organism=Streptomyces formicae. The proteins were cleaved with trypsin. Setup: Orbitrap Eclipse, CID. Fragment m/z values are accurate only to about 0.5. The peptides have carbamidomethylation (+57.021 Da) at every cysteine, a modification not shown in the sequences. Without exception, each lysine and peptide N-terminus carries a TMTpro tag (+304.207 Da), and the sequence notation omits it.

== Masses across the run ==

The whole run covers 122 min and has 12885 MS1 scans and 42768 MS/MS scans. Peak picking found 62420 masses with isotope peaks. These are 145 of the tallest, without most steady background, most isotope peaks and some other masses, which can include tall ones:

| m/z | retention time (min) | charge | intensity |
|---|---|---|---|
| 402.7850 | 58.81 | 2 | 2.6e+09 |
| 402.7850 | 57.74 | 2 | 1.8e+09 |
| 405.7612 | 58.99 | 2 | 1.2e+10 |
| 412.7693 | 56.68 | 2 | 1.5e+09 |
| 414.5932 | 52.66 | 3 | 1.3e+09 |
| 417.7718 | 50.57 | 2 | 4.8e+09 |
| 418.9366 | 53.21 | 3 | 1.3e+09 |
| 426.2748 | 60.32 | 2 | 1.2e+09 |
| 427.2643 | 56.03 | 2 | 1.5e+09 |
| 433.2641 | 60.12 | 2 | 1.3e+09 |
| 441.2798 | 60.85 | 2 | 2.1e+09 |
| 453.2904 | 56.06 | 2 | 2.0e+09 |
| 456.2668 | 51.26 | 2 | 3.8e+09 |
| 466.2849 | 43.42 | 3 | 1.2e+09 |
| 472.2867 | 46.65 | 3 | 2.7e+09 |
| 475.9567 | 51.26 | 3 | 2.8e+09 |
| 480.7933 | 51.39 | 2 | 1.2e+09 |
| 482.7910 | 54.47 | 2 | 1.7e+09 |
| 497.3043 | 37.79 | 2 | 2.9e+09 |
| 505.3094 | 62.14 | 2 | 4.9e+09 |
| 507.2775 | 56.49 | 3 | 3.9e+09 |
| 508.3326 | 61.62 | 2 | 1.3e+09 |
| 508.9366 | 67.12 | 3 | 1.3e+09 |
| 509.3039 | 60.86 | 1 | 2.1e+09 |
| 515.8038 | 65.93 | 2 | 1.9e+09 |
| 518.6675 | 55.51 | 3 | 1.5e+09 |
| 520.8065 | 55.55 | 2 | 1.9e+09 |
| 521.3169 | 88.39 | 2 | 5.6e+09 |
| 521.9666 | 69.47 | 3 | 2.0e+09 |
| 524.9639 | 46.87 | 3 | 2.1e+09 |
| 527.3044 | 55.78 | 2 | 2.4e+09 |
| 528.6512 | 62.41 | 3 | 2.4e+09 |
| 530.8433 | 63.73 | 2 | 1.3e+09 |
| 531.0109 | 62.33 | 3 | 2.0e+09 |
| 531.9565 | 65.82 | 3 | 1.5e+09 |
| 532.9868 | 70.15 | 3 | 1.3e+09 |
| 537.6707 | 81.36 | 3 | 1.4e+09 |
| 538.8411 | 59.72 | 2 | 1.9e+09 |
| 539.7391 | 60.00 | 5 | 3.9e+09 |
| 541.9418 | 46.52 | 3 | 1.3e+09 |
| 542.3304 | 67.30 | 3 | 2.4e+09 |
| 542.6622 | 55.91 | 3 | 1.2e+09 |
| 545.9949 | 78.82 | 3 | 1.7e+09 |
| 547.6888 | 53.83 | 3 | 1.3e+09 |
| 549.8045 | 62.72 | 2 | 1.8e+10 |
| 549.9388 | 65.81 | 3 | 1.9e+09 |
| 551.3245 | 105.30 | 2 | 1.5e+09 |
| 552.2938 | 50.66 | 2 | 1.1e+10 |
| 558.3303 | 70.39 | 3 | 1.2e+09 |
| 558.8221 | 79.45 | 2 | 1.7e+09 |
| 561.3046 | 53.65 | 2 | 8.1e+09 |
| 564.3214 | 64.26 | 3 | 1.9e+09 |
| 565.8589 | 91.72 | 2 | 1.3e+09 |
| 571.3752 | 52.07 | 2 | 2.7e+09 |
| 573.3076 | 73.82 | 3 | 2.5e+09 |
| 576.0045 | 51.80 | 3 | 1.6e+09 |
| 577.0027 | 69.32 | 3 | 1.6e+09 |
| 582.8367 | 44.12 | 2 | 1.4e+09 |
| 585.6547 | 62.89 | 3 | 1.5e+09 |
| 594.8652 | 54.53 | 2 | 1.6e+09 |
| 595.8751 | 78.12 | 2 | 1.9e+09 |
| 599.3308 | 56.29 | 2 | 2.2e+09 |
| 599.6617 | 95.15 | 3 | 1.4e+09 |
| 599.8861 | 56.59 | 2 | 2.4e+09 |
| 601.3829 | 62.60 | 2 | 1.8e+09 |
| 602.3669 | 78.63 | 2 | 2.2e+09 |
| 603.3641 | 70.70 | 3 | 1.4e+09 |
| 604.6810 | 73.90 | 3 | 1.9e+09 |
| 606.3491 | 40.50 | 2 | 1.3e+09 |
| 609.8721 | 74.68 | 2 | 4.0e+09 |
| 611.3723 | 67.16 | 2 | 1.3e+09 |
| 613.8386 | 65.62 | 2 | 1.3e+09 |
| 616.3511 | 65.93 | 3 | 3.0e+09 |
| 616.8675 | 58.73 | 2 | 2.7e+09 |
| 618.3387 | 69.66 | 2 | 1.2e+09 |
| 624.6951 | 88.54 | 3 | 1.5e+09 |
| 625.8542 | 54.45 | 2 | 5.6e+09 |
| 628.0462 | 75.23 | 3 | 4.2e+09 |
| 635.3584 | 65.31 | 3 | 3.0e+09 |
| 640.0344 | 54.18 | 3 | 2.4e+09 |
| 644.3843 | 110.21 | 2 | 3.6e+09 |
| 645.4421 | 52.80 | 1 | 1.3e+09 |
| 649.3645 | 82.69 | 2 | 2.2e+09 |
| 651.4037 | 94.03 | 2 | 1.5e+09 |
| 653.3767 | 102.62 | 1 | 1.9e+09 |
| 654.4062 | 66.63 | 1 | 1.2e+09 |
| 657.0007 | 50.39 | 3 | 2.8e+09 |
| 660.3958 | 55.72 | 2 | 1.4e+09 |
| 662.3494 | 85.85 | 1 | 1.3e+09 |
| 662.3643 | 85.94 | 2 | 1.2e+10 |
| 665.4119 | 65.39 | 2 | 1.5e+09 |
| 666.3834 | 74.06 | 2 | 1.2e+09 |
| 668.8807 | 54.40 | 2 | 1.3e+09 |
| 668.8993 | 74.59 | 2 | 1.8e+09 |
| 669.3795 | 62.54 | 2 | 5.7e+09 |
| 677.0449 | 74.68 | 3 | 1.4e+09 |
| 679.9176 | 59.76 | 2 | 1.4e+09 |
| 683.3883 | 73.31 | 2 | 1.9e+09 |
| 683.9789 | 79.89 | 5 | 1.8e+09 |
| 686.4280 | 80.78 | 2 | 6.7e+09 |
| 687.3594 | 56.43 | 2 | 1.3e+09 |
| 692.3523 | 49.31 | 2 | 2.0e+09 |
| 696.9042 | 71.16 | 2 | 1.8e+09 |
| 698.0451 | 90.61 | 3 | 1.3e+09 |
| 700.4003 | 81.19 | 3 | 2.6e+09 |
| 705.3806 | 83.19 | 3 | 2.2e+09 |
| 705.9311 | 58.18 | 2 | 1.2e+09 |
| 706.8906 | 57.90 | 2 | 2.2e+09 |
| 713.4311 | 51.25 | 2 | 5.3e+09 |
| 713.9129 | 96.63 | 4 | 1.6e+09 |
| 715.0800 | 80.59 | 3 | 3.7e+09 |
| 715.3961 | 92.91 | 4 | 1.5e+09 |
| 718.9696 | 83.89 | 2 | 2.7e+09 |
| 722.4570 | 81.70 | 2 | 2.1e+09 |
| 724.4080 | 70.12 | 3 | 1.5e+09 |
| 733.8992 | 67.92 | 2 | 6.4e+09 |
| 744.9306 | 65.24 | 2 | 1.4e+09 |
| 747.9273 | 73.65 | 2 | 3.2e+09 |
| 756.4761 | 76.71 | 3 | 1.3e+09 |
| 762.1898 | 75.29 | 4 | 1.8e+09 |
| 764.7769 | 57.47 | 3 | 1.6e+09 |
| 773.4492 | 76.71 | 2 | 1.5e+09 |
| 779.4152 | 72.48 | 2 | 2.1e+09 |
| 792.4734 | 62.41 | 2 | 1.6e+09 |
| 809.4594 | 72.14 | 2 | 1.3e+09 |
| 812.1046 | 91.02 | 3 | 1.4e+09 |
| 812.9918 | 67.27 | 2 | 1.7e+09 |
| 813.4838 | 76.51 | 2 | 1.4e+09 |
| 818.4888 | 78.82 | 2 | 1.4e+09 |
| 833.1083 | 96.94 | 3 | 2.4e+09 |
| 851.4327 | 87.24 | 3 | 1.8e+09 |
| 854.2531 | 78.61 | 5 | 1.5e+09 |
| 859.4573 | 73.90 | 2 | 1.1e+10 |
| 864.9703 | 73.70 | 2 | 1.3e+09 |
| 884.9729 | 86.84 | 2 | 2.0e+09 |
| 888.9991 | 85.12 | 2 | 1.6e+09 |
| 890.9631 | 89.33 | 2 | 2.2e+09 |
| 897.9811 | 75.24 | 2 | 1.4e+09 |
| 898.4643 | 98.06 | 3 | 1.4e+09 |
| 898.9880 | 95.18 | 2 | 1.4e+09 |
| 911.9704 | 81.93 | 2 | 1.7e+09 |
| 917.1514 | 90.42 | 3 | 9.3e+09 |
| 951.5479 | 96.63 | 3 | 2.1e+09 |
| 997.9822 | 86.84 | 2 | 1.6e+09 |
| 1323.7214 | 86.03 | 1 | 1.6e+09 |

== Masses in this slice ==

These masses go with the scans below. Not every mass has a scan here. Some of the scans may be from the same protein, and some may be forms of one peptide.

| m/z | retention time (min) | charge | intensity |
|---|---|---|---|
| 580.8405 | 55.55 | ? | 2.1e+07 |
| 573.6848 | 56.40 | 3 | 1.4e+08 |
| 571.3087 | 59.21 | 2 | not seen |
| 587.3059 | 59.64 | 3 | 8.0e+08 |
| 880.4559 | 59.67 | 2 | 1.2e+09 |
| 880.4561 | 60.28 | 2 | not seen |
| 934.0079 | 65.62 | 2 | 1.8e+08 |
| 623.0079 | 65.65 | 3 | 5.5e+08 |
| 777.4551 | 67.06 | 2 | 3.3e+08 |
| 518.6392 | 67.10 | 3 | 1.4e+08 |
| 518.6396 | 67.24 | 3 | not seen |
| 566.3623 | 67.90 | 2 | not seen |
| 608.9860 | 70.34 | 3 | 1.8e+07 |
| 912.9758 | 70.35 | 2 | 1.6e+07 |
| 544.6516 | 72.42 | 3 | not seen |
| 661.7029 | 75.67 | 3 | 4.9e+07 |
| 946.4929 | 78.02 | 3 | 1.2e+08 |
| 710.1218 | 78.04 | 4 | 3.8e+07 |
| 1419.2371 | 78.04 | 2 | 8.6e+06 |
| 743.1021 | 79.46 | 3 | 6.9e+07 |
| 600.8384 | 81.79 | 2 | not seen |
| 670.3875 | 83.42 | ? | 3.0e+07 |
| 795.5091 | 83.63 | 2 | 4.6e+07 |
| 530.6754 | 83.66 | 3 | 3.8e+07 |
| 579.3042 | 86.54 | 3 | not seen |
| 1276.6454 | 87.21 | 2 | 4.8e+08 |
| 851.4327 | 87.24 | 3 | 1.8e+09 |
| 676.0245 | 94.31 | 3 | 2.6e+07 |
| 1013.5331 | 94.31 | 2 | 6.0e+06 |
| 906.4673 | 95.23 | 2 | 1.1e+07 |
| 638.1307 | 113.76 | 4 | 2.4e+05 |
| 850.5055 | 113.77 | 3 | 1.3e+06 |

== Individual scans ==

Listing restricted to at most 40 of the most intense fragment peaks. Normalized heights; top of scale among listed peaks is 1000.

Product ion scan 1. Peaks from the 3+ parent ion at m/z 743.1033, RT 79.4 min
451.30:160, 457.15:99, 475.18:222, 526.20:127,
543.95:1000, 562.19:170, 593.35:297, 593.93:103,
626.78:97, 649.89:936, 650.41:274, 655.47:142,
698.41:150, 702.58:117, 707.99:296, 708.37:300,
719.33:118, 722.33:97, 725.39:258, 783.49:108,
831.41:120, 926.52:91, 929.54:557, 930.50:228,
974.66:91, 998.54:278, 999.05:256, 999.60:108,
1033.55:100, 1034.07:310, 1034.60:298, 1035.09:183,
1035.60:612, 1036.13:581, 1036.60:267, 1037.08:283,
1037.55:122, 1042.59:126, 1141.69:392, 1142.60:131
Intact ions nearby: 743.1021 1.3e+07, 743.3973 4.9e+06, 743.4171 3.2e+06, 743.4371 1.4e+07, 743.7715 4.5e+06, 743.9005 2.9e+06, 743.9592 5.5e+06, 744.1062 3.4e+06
Proposed peptide: AKYDVLPIGITTDGR
How sure: very high, 99%
Also possible: -
Protein: D-alanine--D-alanine ligase (ddl, A0A291QGW7)
Fragment matches: 719.33 y7, 929.54 y9, 1042.59 y10, 1141.69 y11, 926.52 y14(2+), 543.95 b4(2+), 593.35 b5(2+), 649.89 b6(2+), 698.41 b7(2+), 783.49 b9(2+), 998.54 b13(2+), 930.50 y9 isotope, 1142.60 y11 isotope

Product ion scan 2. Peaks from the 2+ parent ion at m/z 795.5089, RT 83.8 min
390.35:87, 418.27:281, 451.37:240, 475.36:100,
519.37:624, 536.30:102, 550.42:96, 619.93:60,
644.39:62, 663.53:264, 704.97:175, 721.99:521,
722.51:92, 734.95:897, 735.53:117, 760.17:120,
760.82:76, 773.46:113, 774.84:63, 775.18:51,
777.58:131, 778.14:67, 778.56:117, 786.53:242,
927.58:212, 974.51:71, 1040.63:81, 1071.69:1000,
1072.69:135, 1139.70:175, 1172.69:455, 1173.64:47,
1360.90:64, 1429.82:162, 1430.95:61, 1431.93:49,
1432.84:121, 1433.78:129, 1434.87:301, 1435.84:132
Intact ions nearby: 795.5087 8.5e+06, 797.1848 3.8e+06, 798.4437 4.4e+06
Proposed peptide: LTPPVDLVK
How sure: very high, 99%
Also possible: -
Protein: Putative cytochrome P450 hydroxylase (KY5_3091c, A0A291Q8T4)
Fragment matches: 451.37 y1, 550.42 y2, 663.53 y3, 778.56 y4, 974.51 y6, 1071.69 y7, 536.30 y7(2+), 1172.69 y8, 418.27 b1, 519.37 b2, 927.58 b6, 1040.63 b7, 1139.70 b8, 390.35 a1, 786.53 parent-H2O(2+), 1072.69 y7 isotope, 1173.64 y8 isotope

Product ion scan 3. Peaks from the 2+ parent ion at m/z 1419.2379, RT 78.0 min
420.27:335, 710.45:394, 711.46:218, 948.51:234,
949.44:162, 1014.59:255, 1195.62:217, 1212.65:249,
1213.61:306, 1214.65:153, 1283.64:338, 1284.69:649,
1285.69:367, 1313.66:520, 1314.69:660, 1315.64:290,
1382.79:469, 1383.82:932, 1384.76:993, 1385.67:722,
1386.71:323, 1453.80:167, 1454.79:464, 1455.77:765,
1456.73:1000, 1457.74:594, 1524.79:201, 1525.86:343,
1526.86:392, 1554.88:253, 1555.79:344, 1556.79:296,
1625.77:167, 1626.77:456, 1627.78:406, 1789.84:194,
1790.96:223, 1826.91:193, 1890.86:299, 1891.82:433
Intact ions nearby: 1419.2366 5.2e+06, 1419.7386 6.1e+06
Proposed peptide: N(+0.98)SIASGITYAVAAGNESTDASTK
How sure: moderate, 80%
Also possible: none of these (very low, 20%)
Protein: Alkaline serine exoprotease A (KY5_5185, A0A291QFG7), if the peptide is right
Fragment matches: 710.45 y4, 1313.66 y10, 1384.76 y11, 1455.77 y12, 1554.88 y13, 1625.77 y14, 420.27 b1, 948.51 b7, 1212.65 b9, 1283.64 b10, 1382.79 b11, 1453.80 b12, 1524.79 b13, 1195.62 b9-NH3, 711.46 y4 isotope, 949.44 b7 isotope, 1385.67 y11 isotope

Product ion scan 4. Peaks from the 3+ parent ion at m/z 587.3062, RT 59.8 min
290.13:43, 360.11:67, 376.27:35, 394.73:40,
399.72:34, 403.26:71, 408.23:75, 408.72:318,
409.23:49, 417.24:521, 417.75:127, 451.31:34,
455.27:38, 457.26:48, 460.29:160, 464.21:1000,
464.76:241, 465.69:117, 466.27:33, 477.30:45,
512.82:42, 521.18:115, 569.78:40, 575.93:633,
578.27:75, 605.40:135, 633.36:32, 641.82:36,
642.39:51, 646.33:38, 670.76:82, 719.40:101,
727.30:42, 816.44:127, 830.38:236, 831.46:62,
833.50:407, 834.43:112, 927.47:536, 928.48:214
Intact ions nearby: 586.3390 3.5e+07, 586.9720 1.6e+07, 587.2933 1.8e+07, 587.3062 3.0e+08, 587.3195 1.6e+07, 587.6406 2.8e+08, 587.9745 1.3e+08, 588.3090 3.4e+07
Proposed peptide: ATQNNPPSWGLDR
How sure: very high, 99%
Also possible: -
Protein: Alkaline serine exoprotease A (KY5_5185, A0A291QFG7)
Fragment matches: 290.13 y2, 403.26 y3, 460.29 y4, 646.33 y5, 830.38 y7, 927.47 y8, 464.21 y8(2+), 521.18 y9(2+), 578.27 y10(2+), 376.27 b1, 477.30 b2, 605.40 b3, 719.40 b4, 833.50 b5, 417.24 b5(2+), 455.27 y8-H2O(2+), 633.36 y11-H2O(2+), 816.44 b5-NH3, 831.46 y7 isotope, 834.43 b5 isotope, 928.48 y8 isotope

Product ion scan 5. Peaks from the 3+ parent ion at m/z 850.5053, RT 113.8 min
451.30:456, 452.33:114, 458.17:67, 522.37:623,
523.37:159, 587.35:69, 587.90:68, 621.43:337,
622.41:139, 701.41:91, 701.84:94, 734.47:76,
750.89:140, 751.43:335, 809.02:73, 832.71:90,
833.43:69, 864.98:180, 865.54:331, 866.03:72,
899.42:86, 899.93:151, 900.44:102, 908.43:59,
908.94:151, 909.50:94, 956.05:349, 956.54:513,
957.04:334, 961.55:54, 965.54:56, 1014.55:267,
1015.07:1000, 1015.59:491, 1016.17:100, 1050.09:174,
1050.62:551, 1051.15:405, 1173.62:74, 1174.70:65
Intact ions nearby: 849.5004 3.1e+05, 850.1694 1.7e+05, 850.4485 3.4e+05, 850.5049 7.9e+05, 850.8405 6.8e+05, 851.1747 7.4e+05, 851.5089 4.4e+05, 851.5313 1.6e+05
Proposed peptide: SEALQGALVDLVDLSLVAK
How sure: very high, 99%
Also possible: -
Protein: Non-specific DNA-binding protein Dps / Iron-binding ferritin-like antioxidant protein / Ferroxidase (KY5_5884, A0A291QH19)
Fragment matches: 451.30 y1, 522.37 y2, 621.43 y3, 734.47 y4, 1015.59 y17(2+), 833.43 b5, 961.55 b7, 1173.62 b9, 587.35 b9(2+), 701.84 b11(2+), 751.43 b12(2+), 864.98 b14(2+), 908.94 b15(2+), 1014.55 b17(2+), 1050.09 b18(2+), 899.42 b15-H2O(2+), 956.05 b16-H2O(2+), 452.33 y1 isotope, 523.37 y2 isotope, 622.41 y3 isotope, 1174.70 b9 isotope

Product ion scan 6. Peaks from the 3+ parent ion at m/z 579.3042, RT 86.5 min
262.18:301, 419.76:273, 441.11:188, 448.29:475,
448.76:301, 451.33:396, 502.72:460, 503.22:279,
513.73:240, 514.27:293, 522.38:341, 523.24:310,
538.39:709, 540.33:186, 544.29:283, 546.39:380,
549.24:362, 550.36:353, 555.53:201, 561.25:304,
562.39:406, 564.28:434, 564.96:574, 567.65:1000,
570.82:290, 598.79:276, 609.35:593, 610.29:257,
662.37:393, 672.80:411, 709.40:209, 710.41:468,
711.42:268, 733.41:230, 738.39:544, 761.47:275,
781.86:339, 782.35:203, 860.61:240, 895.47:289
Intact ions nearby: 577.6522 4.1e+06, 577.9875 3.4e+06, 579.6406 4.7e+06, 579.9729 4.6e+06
Proposed peptide: VAAYEGMTSFLSR
How sure: very high, 99%
Also possible: -
Protein: Putative cytochrome P450 hydroxylase (KY5_3091c, A0A291Q8T4)
Fragment matches: 262.18 y2, 522.38 y4, 609.35 y5, 710.41 y6, 546.39 b3, 709.40 b4, 419.76 b5(2+), 895.47 b6, 448.29 b6(2+), 513.73 b7(2+), 564.28 b8(2+), 781.86 b12(2+), 555.53 b8-H2O(2+), 598.79 b9-H2O(2+), 610.29 y5 isotope, 711.42 y6 isotope

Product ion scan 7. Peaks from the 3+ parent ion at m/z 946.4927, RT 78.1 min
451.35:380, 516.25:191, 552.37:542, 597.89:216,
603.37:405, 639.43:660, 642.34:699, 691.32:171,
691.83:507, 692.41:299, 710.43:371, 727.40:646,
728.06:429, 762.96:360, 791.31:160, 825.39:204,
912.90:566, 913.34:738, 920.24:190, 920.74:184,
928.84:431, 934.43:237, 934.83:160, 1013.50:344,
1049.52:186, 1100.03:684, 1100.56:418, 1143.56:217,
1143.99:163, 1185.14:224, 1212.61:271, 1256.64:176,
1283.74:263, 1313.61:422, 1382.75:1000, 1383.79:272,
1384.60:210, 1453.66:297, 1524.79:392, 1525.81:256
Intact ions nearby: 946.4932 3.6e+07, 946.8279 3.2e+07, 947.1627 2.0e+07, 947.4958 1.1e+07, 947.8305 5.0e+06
Proposed peptide: N(+0.98)SIASGITYAVAAGNESTDASTK
How sure: high, 85%
Also possible: none of these (very low, 15%)
Protein: Alkaline serine exoprotease A (KY5_5185, A0A291QFG7)
Fragment matches: 451.35 y1, 552.37 y2, 639.43 y3, 710.43 y4, 825.39 y5, 1013.50 y7, 1256.64 y9, 1313.61 y10, 691.32 b4, 1049.52 b8, 1212.61 b9, 1283.74 b10, 1382.75 b11, 691.83 b11(2+), 1453.66 b12, 727.40 b12(2+), 1524.79 b13, 762.96 b13(2+), 791.31 b14(2+), 913.34 b16(2+), 1100.03 b20(2+), 1143.56 b21(2+), 603.37 b3-NH3, 1185.14 b22-H2O(2+), 1383.79 b11 isotope, 1525.81 b13 isotope

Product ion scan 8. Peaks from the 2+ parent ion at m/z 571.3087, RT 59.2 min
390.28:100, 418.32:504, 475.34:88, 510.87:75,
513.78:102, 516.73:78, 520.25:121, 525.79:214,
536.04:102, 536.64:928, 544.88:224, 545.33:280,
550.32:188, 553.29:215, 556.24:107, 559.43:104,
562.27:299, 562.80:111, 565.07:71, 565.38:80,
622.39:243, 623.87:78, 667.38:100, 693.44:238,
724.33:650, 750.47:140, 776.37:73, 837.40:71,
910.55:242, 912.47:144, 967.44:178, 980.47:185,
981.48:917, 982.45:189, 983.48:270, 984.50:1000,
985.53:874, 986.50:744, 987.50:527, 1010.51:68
Proposed peptide: LGFAGCGR
How sure: very high, 99%
Also possible: -
Protein: Protein export cytoplasm protein SecA ATPase RNA helicase (KY5_6428c, A0A291QIW2)
Fragment matches: 520.25 y5, 667.38 y6, 724.33 y7, 418.32 b1, 475.34 b2, 622.39 b3, 693.44 b4, 750.47 b5, 910.55 b6, 967.44 b7, 390.28 a1, 562.27 parent-H2O(2+)

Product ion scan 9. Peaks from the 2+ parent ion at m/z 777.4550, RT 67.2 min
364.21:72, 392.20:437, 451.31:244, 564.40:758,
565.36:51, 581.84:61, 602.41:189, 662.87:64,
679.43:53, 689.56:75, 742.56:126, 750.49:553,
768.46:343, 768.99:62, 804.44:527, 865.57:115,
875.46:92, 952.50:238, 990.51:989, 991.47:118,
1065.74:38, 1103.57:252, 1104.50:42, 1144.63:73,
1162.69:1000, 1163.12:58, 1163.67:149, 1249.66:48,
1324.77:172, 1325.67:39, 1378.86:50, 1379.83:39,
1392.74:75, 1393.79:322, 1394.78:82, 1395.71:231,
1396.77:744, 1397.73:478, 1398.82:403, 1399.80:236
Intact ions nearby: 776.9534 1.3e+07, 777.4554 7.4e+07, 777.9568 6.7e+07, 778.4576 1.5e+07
Proposed peptide: SPLSDADLK
How sure: very high, 99%
Also possible: -
Protein: Non-specific DNA-binding protein Dps / Iron-binding ferritin-like antioxidant protein / Ferroxidase (KY5_5884, A0A291QH19)
Fragment matches: 451.31 y1, 564.40 y2, 679.43 y3, 750.49 y4, 865.57 y5, 952.50 y6, 1065.74 y7, 1162.69 y8, 581.84 y8(2+), 392.20 b1, 602.41 b3, 689.56 b4, 804.44 b5, 875.46 b6, 990.51 b7, 1103.57 b8, 1144.63 y8-H2O, 364.21 a1, 768.46 parent-H2O(2+), 565.36 y2 isotope, 991.47 b7 isotope, 1104.50 b8 isotope

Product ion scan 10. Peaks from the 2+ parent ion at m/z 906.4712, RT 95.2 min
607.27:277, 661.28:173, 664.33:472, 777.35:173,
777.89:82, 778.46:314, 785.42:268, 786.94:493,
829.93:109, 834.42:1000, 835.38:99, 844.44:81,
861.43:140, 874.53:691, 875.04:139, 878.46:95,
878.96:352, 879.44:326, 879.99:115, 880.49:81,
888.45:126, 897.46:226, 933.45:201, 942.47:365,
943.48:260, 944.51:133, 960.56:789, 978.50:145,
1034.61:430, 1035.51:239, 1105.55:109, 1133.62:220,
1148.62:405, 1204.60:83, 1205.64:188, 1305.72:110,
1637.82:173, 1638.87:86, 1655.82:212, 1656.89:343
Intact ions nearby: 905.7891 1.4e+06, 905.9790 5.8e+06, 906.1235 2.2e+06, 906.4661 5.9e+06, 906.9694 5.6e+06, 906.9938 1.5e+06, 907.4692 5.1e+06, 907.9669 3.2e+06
Proposed peptide: WTNAELEEFGRR
How sure: low, 55%
Also possible: none of these (low, 45%)
Protein: Nucleotidyl transferase AbiEii/AbiGii toxin family protein (J4032_09630, A0ABY3WHY1), if the peptide is right
Fragment matches: 664.33 y5, 1035.51 y8, 661.28 y11(2+), 777.35 b4, 1148.62 b7, 1637.82 b11, 878.46 a5, 888.45 b5-H2O or y7-H2O, 897.46 parent-H2O(2+), 1638.87 b11 isotope

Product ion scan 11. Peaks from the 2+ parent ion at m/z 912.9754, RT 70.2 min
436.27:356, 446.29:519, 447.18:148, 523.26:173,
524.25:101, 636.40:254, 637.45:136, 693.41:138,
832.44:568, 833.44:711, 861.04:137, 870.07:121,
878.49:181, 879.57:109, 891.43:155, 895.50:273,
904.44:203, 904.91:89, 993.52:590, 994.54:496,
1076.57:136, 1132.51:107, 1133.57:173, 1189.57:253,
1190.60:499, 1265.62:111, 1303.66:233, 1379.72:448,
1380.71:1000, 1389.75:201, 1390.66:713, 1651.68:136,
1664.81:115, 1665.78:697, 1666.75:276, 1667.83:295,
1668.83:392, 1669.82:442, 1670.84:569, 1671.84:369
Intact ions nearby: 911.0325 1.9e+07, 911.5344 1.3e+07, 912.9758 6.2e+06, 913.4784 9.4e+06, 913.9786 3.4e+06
Proposed peptide: MSLGGGADSALDTAVR
How sure: high, 90%
Also possible: -
Protein: Alkaline serine exoprotease A (KY5_5185, A0A291QFG7)
Fragment matches: 446.29 y4, 832.44 y8, 1132.51 y12, 1189.57 y13, 1389.75 y15, 436.27 b1, 523.26 b2, 636.40 b3, 693.41 b4, 878.49 b7, 993.52 b8, 1379.72 b12, 1133.57 b10-H2O, 447.18 y4 isotope, 637.45 b3 isotope, 879.57 b7 isotope

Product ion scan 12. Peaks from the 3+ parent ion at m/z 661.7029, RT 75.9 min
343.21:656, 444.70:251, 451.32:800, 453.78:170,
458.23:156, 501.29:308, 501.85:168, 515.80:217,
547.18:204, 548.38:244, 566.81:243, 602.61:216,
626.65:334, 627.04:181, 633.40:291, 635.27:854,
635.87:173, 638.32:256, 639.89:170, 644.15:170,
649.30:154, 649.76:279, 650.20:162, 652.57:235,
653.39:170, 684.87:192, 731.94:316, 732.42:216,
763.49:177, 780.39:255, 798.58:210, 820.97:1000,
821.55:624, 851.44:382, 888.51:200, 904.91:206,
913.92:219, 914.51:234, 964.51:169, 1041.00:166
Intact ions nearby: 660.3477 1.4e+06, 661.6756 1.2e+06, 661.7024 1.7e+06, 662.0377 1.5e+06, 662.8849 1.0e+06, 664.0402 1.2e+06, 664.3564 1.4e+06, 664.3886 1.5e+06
Proposed peptide: GSTVVASLLAANHDPAR
How sure: high, 90%
Also possible: -
Protein: Putative cytochrome P450 hydroxylase (KY5_3091c, A0A291Q8T4)
Fragment matches: 343.21 y3, 458.23 y4, 780.39 y7, 851.44 y8, 964.51 y9, 649.30 b4, 566.81 b9(2+), 602.61 b10(2+), 638.32 b11(2+), 820.97 b14(2+), 904.91 b16(2+), 888.51 b7-H2O, 501.29 b8-H2O(2+)

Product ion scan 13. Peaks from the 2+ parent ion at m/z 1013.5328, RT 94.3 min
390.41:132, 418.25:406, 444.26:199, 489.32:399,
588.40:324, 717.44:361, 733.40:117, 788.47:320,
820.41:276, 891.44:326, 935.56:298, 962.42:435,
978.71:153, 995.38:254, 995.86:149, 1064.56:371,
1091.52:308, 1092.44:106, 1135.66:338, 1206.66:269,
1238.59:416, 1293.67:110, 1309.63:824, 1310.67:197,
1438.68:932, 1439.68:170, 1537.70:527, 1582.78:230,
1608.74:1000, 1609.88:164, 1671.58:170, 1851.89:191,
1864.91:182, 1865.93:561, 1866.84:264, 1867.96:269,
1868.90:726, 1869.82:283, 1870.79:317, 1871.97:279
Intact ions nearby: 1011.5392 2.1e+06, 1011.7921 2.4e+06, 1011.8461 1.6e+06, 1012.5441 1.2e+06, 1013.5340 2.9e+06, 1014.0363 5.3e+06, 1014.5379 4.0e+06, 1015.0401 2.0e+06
Proposed peptide: LAVEAFEAASCEGLVR
How sure: very high, 99%
Also possible: -
Protein: D-alanine--D-alanine ligase (ddl, A0A291QGW7)
Fragment matches: 444.26 y4, 733.40 y6, 820.41 y7, 891.44 y8, 962.42 y9, 1091.52 y10, 1238.59 y11, 1309.63 y12, 1438.68 y13, 1537.70 y14, 1608.74 y15, 418.25 b1, 489.32 b2, 588.40 b3, 717.44 b4, 788.47 b5, 935.56 b6, 1064.56 b7, 1135.66 b8, 1206.66 b9, 1293.67 b10, 1582.78 b12, 1851.89 b15, 390.41 a1, 1092.44 y10 isotope, 1310.67 y12 isotope, 1439.68 y13 isotope, 1609.88 y15 isotope

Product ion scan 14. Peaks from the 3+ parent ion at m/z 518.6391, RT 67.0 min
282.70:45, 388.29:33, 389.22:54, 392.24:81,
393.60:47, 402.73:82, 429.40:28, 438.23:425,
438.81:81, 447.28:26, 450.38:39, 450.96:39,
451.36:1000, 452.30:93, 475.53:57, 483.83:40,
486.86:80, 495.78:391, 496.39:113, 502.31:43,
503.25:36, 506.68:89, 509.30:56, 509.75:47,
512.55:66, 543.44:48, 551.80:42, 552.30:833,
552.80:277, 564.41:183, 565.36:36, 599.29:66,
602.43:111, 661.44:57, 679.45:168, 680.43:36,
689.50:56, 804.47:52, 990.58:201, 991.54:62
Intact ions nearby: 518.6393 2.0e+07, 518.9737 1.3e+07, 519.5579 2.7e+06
Same neutral mass as scan 9, at another charge and at about the same time. The peaks in common include that scan's b1, b3, b4, b5, b7, y1, y2 and y3.
Proposed peptide: SPLSDADLK
How sure: very high, 99%
Also possible: -
Protein: Non-specific DNA-binding protein Dps / Iron-binding ferritin-like antioxidant protein / Ferroxidase (KY5_5884, A0A291QH19)
Fragment matches: 451.36 y1, 564.41 y2, 282.70 y2(2+), 679.45 y3, 392.24 b1, 602.43 b3, 689.50 b4, 804.47 b5, 402.73 b5(2+), 438.23 b6(2+), 990.58 b7, 495.78 b7(2+), 552.30 b8(2+), 661.44 y3-H2O, 429.40 b6-H2O(2+), 486.86 b7-H2O(2+), 543.44 b8-H2O(2+), 452.30 y1 isotope, 565.36 y2 isotope, 680.43 y3 isotope, 991.54 b7 isotope

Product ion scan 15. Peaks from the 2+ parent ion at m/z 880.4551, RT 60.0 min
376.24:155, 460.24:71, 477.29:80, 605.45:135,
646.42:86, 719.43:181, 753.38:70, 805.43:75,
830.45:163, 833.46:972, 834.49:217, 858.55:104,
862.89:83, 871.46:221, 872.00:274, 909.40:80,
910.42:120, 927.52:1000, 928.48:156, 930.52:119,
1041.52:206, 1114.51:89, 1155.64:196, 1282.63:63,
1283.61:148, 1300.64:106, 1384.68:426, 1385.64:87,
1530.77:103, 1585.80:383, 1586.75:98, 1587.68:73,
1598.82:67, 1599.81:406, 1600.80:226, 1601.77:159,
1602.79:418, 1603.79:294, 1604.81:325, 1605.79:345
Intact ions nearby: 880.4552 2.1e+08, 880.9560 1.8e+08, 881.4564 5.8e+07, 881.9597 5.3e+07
The same neutral mass as scan 4, in a different charge state and at about the same time. The peaks in common include scan 4's b2, b3, b4, b5, y4, y5, y7 and y8.
Proposed peptide: ATQNNPPSWGLDR
How sure: very high, 99%
Also possible: -
Protein: Alkaline serine exoprotease A (KY5_5185, A0A291QFG7)
Fragment matches: 460.24 y4, 646.42 y5, 830.45 y7, 927.52 y8, 1041.52 y9, 1155.64 y10, 1283.61 y11, 1384.68 y12, 376.24 b1, 477.29 b2, 605.45 b3, 719.43 b4, 833.46 b5, 930.52 b6, 1114.51 b8, 1300.64 b9, 1585.80 b12, 909.40 y8-H2O, 910.42 y8-NH3, 1282.63 b9-H2O, 805.43 a5, 871.46 parent-H2O(2+), 834.49 b5 isotope, 928.48 y8 isotope, 1385.64 y12 isotope, 1586.75 b12 isotope

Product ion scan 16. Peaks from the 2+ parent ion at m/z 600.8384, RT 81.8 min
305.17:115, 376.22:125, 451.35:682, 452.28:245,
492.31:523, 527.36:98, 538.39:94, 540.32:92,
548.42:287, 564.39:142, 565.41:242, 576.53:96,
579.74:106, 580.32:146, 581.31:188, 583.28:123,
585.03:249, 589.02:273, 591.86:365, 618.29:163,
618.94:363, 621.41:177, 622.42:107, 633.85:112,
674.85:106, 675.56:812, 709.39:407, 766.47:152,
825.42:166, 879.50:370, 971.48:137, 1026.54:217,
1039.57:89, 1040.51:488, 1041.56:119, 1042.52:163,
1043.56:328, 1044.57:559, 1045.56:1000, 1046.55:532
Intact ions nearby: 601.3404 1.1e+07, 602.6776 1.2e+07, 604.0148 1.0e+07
Proposed peptide: AGFEGLFR
How sure: very high, 99%
Also possible: -
Protein: Putative cytochrome P450 hydroxylase (KY5_3091c, A0A291Q8T4)
Fragment matches: 492.31 y4, 621.41 y5, 825.42 y7, 376.22 b1, 580.32 b3, 709.39 b4, 766.47 b5, 879.50 b6, 1026.54 b7, 305.17 y2-NH3, 591.86 parent-H2O(2+)

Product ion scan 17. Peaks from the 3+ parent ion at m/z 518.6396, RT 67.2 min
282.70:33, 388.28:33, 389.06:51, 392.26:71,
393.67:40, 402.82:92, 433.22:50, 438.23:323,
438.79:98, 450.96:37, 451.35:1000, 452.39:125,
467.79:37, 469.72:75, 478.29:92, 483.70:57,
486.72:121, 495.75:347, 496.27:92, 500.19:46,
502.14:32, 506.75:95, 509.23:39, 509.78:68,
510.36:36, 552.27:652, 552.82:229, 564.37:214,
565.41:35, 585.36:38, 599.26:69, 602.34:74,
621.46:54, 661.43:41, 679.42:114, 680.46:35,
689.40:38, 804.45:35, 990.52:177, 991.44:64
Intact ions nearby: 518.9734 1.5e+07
The same precursor as scan 14 and at about the same time. Shared peaks include scan 14's b6(2+), b7, b7(2+), b8(2+), y1, y2, y2(2+) and y3.
Proposed peptide: SPLSDADLK
How sure: very high, 99%
Also possible: -
Protein: Non-specific DNA-binding protein Dps / Iron-binding ferritin-like antioxidant protein / Ferroxidase (KY5_5884, A0A291QH19)
Fragment matches: 451.35 y1, 564.37 y2, 282.70 y2(2+), 679.42 y3, 392.26 b1, 602.34 b3, 689.40 b4, 804.45 b5, 402.82 b5(2+), 438.23 b6(2+), 990.52 b7, 495.75 b7(2+), 552.27 b8(2+), 661.43 y3-H2O, 467.79 y6-H2O(2+), 486.72 b7-H2O(2+), 452.39 y1 isotope, 565.41 y2 isotope, 680.46 y3 isotope, 991.44 b7 isotope

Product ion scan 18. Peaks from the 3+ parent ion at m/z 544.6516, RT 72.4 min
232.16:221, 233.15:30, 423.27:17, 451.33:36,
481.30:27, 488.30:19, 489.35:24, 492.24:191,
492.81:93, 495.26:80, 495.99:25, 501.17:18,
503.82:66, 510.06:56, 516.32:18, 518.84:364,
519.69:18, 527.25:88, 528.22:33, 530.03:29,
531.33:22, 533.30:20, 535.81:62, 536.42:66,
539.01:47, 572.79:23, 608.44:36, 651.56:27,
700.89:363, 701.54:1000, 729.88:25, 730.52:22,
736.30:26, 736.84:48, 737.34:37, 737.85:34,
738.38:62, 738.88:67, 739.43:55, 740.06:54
Proposed peptide: EREVLGLIADGR
How sure: high, 85%
Also possible: none of these (very low, 15%)
Protein: Putative two-component system response regulator (KY5_1705c, A0A291Q5G2)
Fragment matches: 232.16 y2, 531.33 y5, 700.89 b10(2+)

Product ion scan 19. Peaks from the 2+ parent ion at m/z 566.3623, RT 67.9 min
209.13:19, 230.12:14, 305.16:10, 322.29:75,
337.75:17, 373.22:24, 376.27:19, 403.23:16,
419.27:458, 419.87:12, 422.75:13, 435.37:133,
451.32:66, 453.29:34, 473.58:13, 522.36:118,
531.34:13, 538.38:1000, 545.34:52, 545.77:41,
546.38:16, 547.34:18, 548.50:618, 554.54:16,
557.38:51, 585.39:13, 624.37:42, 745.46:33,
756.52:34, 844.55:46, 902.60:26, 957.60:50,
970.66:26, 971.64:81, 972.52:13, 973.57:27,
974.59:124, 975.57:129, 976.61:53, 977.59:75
Proposed peptide: AGLQAVLR
How sure: high, 90%
Also possible: -
Protein: asparagine synthase (glutamine-hydrolyzing) (KY5_0589c, A0A291Q285)
Fragment matches: 756.52 y7, 745.46 b5, 844.55 b6, 957.60 b7, 557.38 parent-H2O(2+)

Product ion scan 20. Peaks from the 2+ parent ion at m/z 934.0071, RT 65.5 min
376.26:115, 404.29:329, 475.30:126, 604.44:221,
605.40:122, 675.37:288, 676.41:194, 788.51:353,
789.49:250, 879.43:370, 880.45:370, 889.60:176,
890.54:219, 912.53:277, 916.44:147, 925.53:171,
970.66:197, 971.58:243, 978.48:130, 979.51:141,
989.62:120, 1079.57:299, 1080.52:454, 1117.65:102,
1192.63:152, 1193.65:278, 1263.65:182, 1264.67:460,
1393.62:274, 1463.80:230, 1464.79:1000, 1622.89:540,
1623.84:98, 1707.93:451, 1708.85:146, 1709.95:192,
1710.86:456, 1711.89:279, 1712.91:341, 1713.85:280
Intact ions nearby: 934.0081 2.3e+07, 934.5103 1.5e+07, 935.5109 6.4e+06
Proposed peptide: VAEAITVGATTSTDAR
How sure: high, 90%
Also possible: -
Protein: Alkaline serine exoprotease A (KY5_5185, A0A291QFG7)
Fragment matches: 879.43 y9, 978.48 y10, 1079.57 y11, 1192.63 y12, 1263.65 y13, 1463.80 y15, 404.29 b1, 475.30 b2, 604.44 b3, 675.37 b4, 788.51 b5, 889.60 b6, 970.66 b7-H2O, 971.58 b7-NH3, 376.26 a1

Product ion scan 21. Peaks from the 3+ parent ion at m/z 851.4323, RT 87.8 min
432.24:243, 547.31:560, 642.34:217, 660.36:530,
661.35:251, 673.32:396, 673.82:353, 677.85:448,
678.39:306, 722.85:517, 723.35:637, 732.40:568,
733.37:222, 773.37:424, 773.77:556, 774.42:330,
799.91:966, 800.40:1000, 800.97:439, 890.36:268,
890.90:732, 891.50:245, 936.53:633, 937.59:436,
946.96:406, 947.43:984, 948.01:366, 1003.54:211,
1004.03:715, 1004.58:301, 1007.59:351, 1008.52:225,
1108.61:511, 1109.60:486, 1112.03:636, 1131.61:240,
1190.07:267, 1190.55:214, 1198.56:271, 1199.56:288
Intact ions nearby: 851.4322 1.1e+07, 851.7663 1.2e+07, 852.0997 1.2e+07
Proposed peptide: YTYPDSAGEGVTAYIIDTGVR
How sure: high, 90%
Also possible: -
Protein: Alkaline serine exoprotease A (KY5_5185, A0A291QFG7)
Fragment matches: 432.24 y4, 547.31 y5, 660.36 y6, 936.53 y8, 1007.59 y9, 1108.61 y10, 732.40 b3, 673.32 b10(2+), 723.35 b11(2+), 773.77 b12(2+), 890.90 b14(2+), 947.43 b15(2+), 1112.03 b18(2+), 1190.07 b20(2+), 642.34 y6-H2O, 1190.55 y11-NH3, 799.91 b13-H2O(2+), 1003.54 b16(2+) or a6, 661.35 y6 isotope, 733.37 b3 isotope, 937.59 y8 isotope, 1008.52 y9 isotope

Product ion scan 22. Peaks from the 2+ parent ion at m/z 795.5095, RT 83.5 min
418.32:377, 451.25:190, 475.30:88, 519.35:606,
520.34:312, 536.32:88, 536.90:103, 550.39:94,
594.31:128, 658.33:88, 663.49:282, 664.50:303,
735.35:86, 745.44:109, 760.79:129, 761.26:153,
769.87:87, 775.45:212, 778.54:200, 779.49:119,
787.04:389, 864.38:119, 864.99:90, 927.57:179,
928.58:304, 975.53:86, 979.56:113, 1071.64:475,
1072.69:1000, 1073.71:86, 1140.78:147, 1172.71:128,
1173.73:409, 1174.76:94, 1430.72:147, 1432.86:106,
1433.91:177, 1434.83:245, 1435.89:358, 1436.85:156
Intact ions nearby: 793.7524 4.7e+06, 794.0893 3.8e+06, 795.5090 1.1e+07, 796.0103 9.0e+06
The same precursor as scan 2 and at about the same time. Recurring here: that scan's b6, y1, y2, y3, y4, y7, y7(2+) and y8.
Proposed peptide: LTPPVDLVK
How sure: very high, 99%
Also possible: -
Protein: Putative cytochrome P450 hydroxylase (KY5_3091c, A0A291Q8T4)
Fragment matches: 451.25 y1, 550.39 y2, 663.49 y3, 778.54 y4, 1071.64 y7, 536.32 y7(2+), 1172.71 y8, 418.32 b1, 519.35 b2, 927.57 b6, 779.49 y4 isotope

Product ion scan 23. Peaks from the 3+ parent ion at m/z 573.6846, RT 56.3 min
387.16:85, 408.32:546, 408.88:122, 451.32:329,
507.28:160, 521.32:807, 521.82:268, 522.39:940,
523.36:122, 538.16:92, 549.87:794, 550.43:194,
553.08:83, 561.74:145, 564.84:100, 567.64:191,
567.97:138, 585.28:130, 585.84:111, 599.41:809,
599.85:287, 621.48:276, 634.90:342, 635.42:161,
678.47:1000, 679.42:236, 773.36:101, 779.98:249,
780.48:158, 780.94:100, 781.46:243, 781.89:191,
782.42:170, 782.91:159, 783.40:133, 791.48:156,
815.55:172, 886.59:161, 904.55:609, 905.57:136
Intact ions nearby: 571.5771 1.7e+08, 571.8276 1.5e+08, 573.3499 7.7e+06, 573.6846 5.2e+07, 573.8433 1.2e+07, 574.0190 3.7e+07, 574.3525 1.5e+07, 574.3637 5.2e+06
Proposed peptide: GTVAGTLHGVAK
How sure: very high, 99%
Also possible: -
Protein: Alkaline serine exoprotease A (KY5_5185, A0A291QFG7)
Fragment matches: 451.32 y1, 522.39 y2, 621.48 y3, 678.47 y4, 815.55 y5, 408.32 y5(2+), 791.48 b6, 904.55 b7, 521.32 b8(2+), 549.87 b9(2+), 599.41 b10(2+), 634.90 b11(2+), 886.59 b7-H2O, 567.97 parent-H2O(3+), 523.36 y2 isotope, 905.57 b7 isotope

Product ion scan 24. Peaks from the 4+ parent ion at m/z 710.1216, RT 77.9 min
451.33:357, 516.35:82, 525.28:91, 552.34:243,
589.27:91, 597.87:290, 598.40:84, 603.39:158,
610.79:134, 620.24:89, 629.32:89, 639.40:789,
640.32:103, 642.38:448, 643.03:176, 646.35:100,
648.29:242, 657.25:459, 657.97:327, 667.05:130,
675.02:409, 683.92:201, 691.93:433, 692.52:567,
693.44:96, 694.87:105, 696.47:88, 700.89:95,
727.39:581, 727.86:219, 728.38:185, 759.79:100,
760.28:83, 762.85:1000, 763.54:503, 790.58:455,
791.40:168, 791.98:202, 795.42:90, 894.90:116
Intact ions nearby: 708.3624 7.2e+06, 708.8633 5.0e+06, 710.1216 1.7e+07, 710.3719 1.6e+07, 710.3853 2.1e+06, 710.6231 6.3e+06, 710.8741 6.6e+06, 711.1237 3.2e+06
Same neutral mass as scan 7, in a different charge state and at about the same time. Recurring here: that scan's b11(2+), b12(2+), b13(2+), y1, y2 and y3.
Proposed peptide: N(+0.98)SIASGITYAVAAGNESTDASTK
How sure: moderate, 80%
Also possible: none of these (very low, 20%)
Protein: Alkaline serine exoprotease A (KY5_5185, A0A291QFG7), if the peptide is right
Fragment matches: 451.33 y1, 552.34 y2, 639.40 y3, 894.90 y15(2+), 620.24 b3, 691.93 b11(2+), 727.39 b12(2+), 762.85 b13(2+), 640.32 y3 isotope

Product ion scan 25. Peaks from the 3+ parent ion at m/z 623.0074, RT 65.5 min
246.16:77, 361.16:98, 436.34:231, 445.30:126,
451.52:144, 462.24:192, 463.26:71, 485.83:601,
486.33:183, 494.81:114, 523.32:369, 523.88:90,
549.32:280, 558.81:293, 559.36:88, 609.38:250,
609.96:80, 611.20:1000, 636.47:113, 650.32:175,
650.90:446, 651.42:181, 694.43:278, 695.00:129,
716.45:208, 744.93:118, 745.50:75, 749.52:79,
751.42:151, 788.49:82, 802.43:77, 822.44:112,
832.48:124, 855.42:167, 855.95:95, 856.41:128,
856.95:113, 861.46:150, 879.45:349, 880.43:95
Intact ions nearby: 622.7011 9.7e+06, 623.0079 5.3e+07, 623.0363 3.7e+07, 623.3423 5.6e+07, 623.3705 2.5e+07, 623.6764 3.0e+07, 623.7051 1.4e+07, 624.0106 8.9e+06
Proposed peptide: VAEAITVGATTSTDAR
How sure: very high, 99%
Also possible: -
Protein: Alkaline serine exoprotease A (KY5_5185, A0A291QFG7)
Fragment matches: 246.16 y2, 361.16 y3, 462.24 y4, 549.32 y5, 650.32 y6, 751.42 y7, 822.44 y8, 879.45 y9, 788.49 b5, 523.32 b8(2+), 558.81 b9(2+), 609.38 b10(2+), 650.90 b11-H2O(2+), 694.43 b12-H2O(2+), 744.93 b13-H2O(2+), 802.43 b14-H2O(2+), 445.30 y4-NH3 or b6(2+), 463.26 y4 isotope, 880.43 y9 isotope

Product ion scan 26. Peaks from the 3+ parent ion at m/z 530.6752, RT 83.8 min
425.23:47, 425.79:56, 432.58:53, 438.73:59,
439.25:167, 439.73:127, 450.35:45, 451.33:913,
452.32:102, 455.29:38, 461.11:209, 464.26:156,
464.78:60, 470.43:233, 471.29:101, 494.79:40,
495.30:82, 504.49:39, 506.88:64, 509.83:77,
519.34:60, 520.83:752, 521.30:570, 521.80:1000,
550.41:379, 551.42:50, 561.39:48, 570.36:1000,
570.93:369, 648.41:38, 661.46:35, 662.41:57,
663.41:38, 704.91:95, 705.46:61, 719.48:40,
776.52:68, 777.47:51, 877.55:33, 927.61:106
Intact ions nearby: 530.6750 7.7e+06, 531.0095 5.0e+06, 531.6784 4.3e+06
The same neutral mass as scan 2, at another charge and at about the same time. Recurring here: scan 2's b2, b6, y1 and y2.
Proposed peptide: LTPPVDLVK
How sure: very high, 99%
Also possible: -
Protein: Putative cytochrome P450 hydroxylase (KY5_3091c, A0A291Q8T4)
Fragment matches: 451.33 y1, 550.41 y2, 877.55 y5, 439.25 y5(2+), 519.34 b2, 927.61 b6, 464.26 b6(2+), 520.83 b7(2+), 570.36 b8(2+), 452.32 y1 isotope, 551.42 y2 isotope

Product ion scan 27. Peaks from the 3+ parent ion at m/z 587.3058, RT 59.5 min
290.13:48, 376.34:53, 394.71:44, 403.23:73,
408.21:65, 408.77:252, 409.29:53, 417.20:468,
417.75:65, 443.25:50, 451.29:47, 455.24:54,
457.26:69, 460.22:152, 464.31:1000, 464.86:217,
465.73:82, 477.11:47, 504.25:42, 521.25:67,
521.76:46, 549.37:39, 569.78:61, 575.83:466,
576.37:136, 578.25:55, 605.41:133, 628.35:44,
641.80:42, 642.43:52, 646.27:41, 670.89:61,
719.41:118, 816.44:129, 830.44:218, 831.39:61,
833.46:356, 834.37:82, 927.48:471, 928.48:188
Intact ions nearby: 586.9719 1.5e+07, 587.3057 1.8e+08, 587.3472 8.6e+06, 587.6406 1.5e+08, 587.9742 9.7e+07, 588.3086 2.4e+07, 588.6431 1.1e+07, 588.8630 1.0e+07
Same neutral mass as scan 15, at another charge and at about the same time. Shared peaks include scan 15's b1, b3, b4, b5, y4, y5, y7 and y8.
Proposed peptide: ATQNNPPSWGLDR
How sure: very high, 99%
Also possible: -
Protein: Alkaline serine exoprotease A (KY5_5185, A0A291QFG7)
Fragment matches: 290.13 y2, 403.23 y3, 460.22 y4, 646.27 y5, 830.44 y7, 927.48 y8, 464.31 y8(2+), 521.25 y9(2+), 578.25 y10(2+), 376.34 b1, 605.41 b3, 719.41 b4, 833.46 b5, 417.20 b5(2+), 443.25 y4-NH3, 628.35 y5-H2O, 455.24 y8-H2O(2+), 816.44 b5-NH3, 831.39 y7 isotope, 834.37 b5 isotope, 928.48 y8 isotope

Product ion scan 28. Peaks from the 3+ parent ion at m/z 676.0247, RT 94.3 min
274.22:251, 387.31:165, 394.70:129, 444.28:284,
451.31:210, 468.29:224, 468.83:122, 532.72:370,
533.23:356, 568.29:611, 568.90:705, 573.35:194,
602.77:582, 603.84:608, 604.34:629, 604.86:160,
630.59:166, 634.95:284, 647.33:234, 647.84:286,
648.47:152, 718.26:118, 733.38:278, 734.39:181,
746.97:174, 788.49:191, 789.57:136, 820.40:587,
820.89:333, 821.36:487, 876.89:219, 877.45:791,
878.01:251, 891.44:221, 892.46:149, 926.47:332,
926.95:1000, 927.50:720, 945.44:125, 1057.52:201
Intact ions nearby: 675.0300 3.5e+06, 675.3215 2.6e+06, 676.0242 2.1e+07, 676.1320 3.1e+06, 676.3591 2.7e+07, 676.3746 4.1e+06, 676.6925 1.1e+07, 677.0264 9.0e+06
The same neutral mass as scan 13, at another charge and at about the same time. Shared peaks include that scan's b5, y4, y6, y7 and y8.
Proposed peptide: LAVEAFEAASCEGLVR
How sure: high, 90%
Also possible: -
Protein: D-alanine--D-alanine ligase (ddl, A0A291QGW7)
Fragment matches: 274.22 y2, 387.31 y3, 444.28 y4, 573.35 y5, 733.38 y6, 820.40 y7, 891.44 y8, 788.49 b5, 468.29 b6(2+), 568.29 b8(2+), 604.34 b9(2+), 647.84 b10(2+), 820.89 b13(2+), 876.89 b14(2+), 926.95 b15(2+), 945.44 y9-NH3, 892.46 y8 isotope

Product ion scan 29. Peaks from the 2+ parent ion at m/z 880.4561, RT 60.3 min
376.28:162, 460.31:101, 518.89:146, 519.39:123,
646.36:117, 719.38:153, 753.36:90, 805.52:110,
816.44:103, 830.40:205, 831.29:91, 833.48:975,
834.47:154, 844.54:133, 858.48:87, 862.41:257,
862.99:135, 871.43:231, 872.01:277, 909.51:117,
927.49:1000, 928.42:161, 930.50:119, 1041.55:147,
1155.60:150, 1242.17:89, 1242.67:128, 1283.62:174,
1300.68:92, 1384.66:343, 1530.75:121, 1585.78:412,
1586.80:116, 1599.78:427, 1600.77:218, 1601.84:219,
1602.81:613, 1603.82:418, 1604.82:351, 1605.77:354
The same neutral mass as scan 4, at another charge and at about the same time. Recurring here: scan 4's b1, b4, b5, y4, y5, y7 and y8.
Proposed peptide: ATQNNPPSWGLDR
How sure: very high, 99%
Also possible: -
Protein: Alkaline serine exoprotease A (KY5_5185, A0A291QFG7)
Fragment matches: 460.31 y4, 646.36 y5, 830.40 y7, 927.49 y8, 1041.55 y9, 1155.60 y10, 1283.62 y11, 1384.66 y12, 376.28 b1, 719.38 b4, 833.48 b5, 930.50 b6, 1300.68 b9, 1585.78 b12, 909.51 y8-H2O, 816.44 b5-NH3, 805.52 a5, 871.43 parent-H2O(2+), 831.29 y7 isotope, 834.47 b5 isotope, 928.42 y8 isotope, 1586.80 b12 isotope

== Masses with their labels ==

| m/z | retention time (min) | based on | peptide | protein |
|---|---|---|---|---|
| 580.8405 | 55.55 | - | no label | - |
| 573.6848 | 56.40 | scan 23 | GTVAGTLHGVAK | Alkaline serine exoprotease A (A0A291QFG7) |
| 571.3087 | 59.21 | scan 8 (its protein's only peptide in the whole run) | LGFAGCGR | Protein export cytoplasm protein SecA ATPase RNA helicase (A0A291QIW2) (rests on one peptide) |
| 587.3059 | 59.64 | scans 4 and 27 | ATQNNPPSWGLDR | Alkaline serine exoprotease A (A0A291QFG7) |
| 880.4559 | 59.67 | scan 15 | ATQNNPPSWGLDR | Alkaline serine exoprotease A (A0A291QFG7) |
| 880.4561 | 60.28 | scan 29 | ATQNNPPSWGLDR | Alkaline serine exoprotease A (A0A291QFG7) |
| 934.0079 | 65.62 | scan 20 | VAEAITVGATTSTDAR | Alkaline serine exoprotease A (A0A291QFG7) |
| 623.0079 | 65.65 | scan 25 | VAEAITVGATTSTDAR | Alkaline serine exoprotease A (A0A291QFG7) |
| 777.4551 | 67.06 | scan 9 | SPLSDADLK | Non-specific DNA-binding protein Dps / Iron-binding ferritin-like antioxidant protein / Ferroxidase (A0A291QH19) |
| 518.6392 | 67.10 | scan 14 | SPLSDADLK | Non-specific DNA-binding protein Dps / Iron-binding ferritin-like antioxidant protein / Ferroxidase (A0A291QH19) |
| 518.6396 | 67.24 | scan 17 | SPLSDADLK | Non-specific DNA-binding protein Dps / Iron-binding ferritin-like antioxidant protein / Ferroxidase (A0A291QH19) |
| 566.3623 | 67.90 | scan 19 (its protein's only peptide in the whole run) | AGLQAVLR | asparagine synthase (glutamine-hydrolyzing) (A0A291Q285) (rests on one peptide) |
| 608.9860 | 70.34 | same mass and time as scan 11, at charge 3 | MSLGGGADSALDTAVR | Alkaline serine exoprotease A (A0A291QFG7) |
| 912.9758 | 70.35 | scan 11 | MSLGGGADSALDTAVR | Alkaline serine exoprotease A (A0A291QFG7) |
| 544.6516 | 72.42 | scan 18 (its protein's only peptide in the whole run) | EREVLGLIADGR | Putative two-component system response regulator (A0A291Q5G2) (rests on one peptide) |
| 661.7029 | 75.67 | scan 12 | GSTVVASLLAANHDPAR | Putative cytochrome P450 hydroxylase (A0A291Q8T4) |
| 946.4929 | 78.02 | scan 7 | N(+0.98)SIASGITYAVAAGNESTDASTK | Alkaline serine exoprotease A (A0A291QFG7) |
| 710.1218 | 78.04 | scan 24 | N(+0.98)SIASGITYAVAAGNESTDASTK (uncertain) | Alkaline serine exoprotease A (A0A291QFG7), if the peptide is right |
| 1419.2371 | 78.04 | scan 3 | N(+0.98)SIASGITYAVAAGNESTDASTK (uncertain) | Alkaline serine exoprotease A (A0A291QFG7), if the peptide is right |
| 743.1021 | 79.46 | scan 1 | AKYDVLPIGITTDGR | ddl |
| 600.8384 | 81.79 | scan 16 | AGFEGLFR | Putative cytochrome P450 hydroxylase (A0A291Q8T4) |
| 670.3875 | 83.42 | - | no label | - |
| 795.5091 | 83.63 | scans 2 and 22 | LTPPVDLVK | Putative cytochrome P450 hydroxylase (A0A291Q8T4) |
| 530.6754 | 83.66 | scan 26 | LTPPVDLVK | Putative cytochrome P450 hydroxylase (A0A291Q8T4) |
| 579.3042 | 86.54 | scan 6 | VAAYEGMTSFLSR | Putative cytochrome P450 hydroxylase (A0A291Q8T4) |
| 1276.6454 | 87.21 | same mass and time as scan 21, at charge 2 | YTYPDSAGEGVTAYIIDTGVR | Alkaline serine exoprotease A (A0A291QFG7) |
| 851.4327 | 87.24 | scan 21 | YTYPDSAGEGVTAYIIDTGVR | Alkaline serine exoprotease A (A0A291QFG7) |
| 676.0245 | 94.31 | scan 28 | LAVEAFEAASCEGLVR | ddl |
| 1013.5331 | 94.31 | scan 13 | LAVEAFEAASCEGLVR | ddl |
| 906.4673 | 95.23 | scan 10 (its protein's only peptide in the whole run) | WTNAELEEFGRR (uncertain) | Nucleotidyl transferase AbiEii/AbiGii toxin family protein (A0ABY3WHY1), if the peptide is right (rests on one peptide) |
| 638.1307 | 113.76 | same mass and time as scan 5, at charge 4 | SEALQGALVDLVDLSLVAK | Non-specific DNA-binding protein Dps / Iron-binding ferritin-like antioxidant protein / Ferroxidase (A0A291QH19) |
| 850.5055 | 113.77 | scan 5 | SEALQGALVDLVDLSLVAK | Non-specific DNA-binding protein Dps / Iron-binding ferritin-like antioxidant protein / Ferroxidase (A0A291QH19) |

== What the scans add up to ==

- Scans 1, 13 and 28: 2 peptides of D-alanine--D-alanine ligase (ddl, A0A291QGW7). These scans cover residues 55-69 and 320-335 of its 393 residues.
- Scans 2, 6, 12, 16, 22 and 26: 4 peptides of Putative cytochrome P450 hydroxylase (KY5_3091c, A0A291Q8T4). These scans cover residues 142-150, 193-205, 311-327 and 365-372 of its 410 residues.
- Scans 4, 7, 11, 15, 20, 21, 23, 25, 27 and 29: 6 peptides of Alkaline serine exoprotease A (KY5_5185, A0A291QFG7). These scans cover residues 125-137, 149-169, 204-215, 255-293 and 298-313 of its 524 residues. Scans 3 and 24 may belong here too.
- Scans 5, 9, 14 and 17: 2 peptides of Non-specific DNA-binding protein Dps / Iron-binding ferritin-like antioxidant protein / Ferroxidase (KY5_5884, A0A291QH19). These scans cover residues 6-14 and 17-35 of its 156 residues.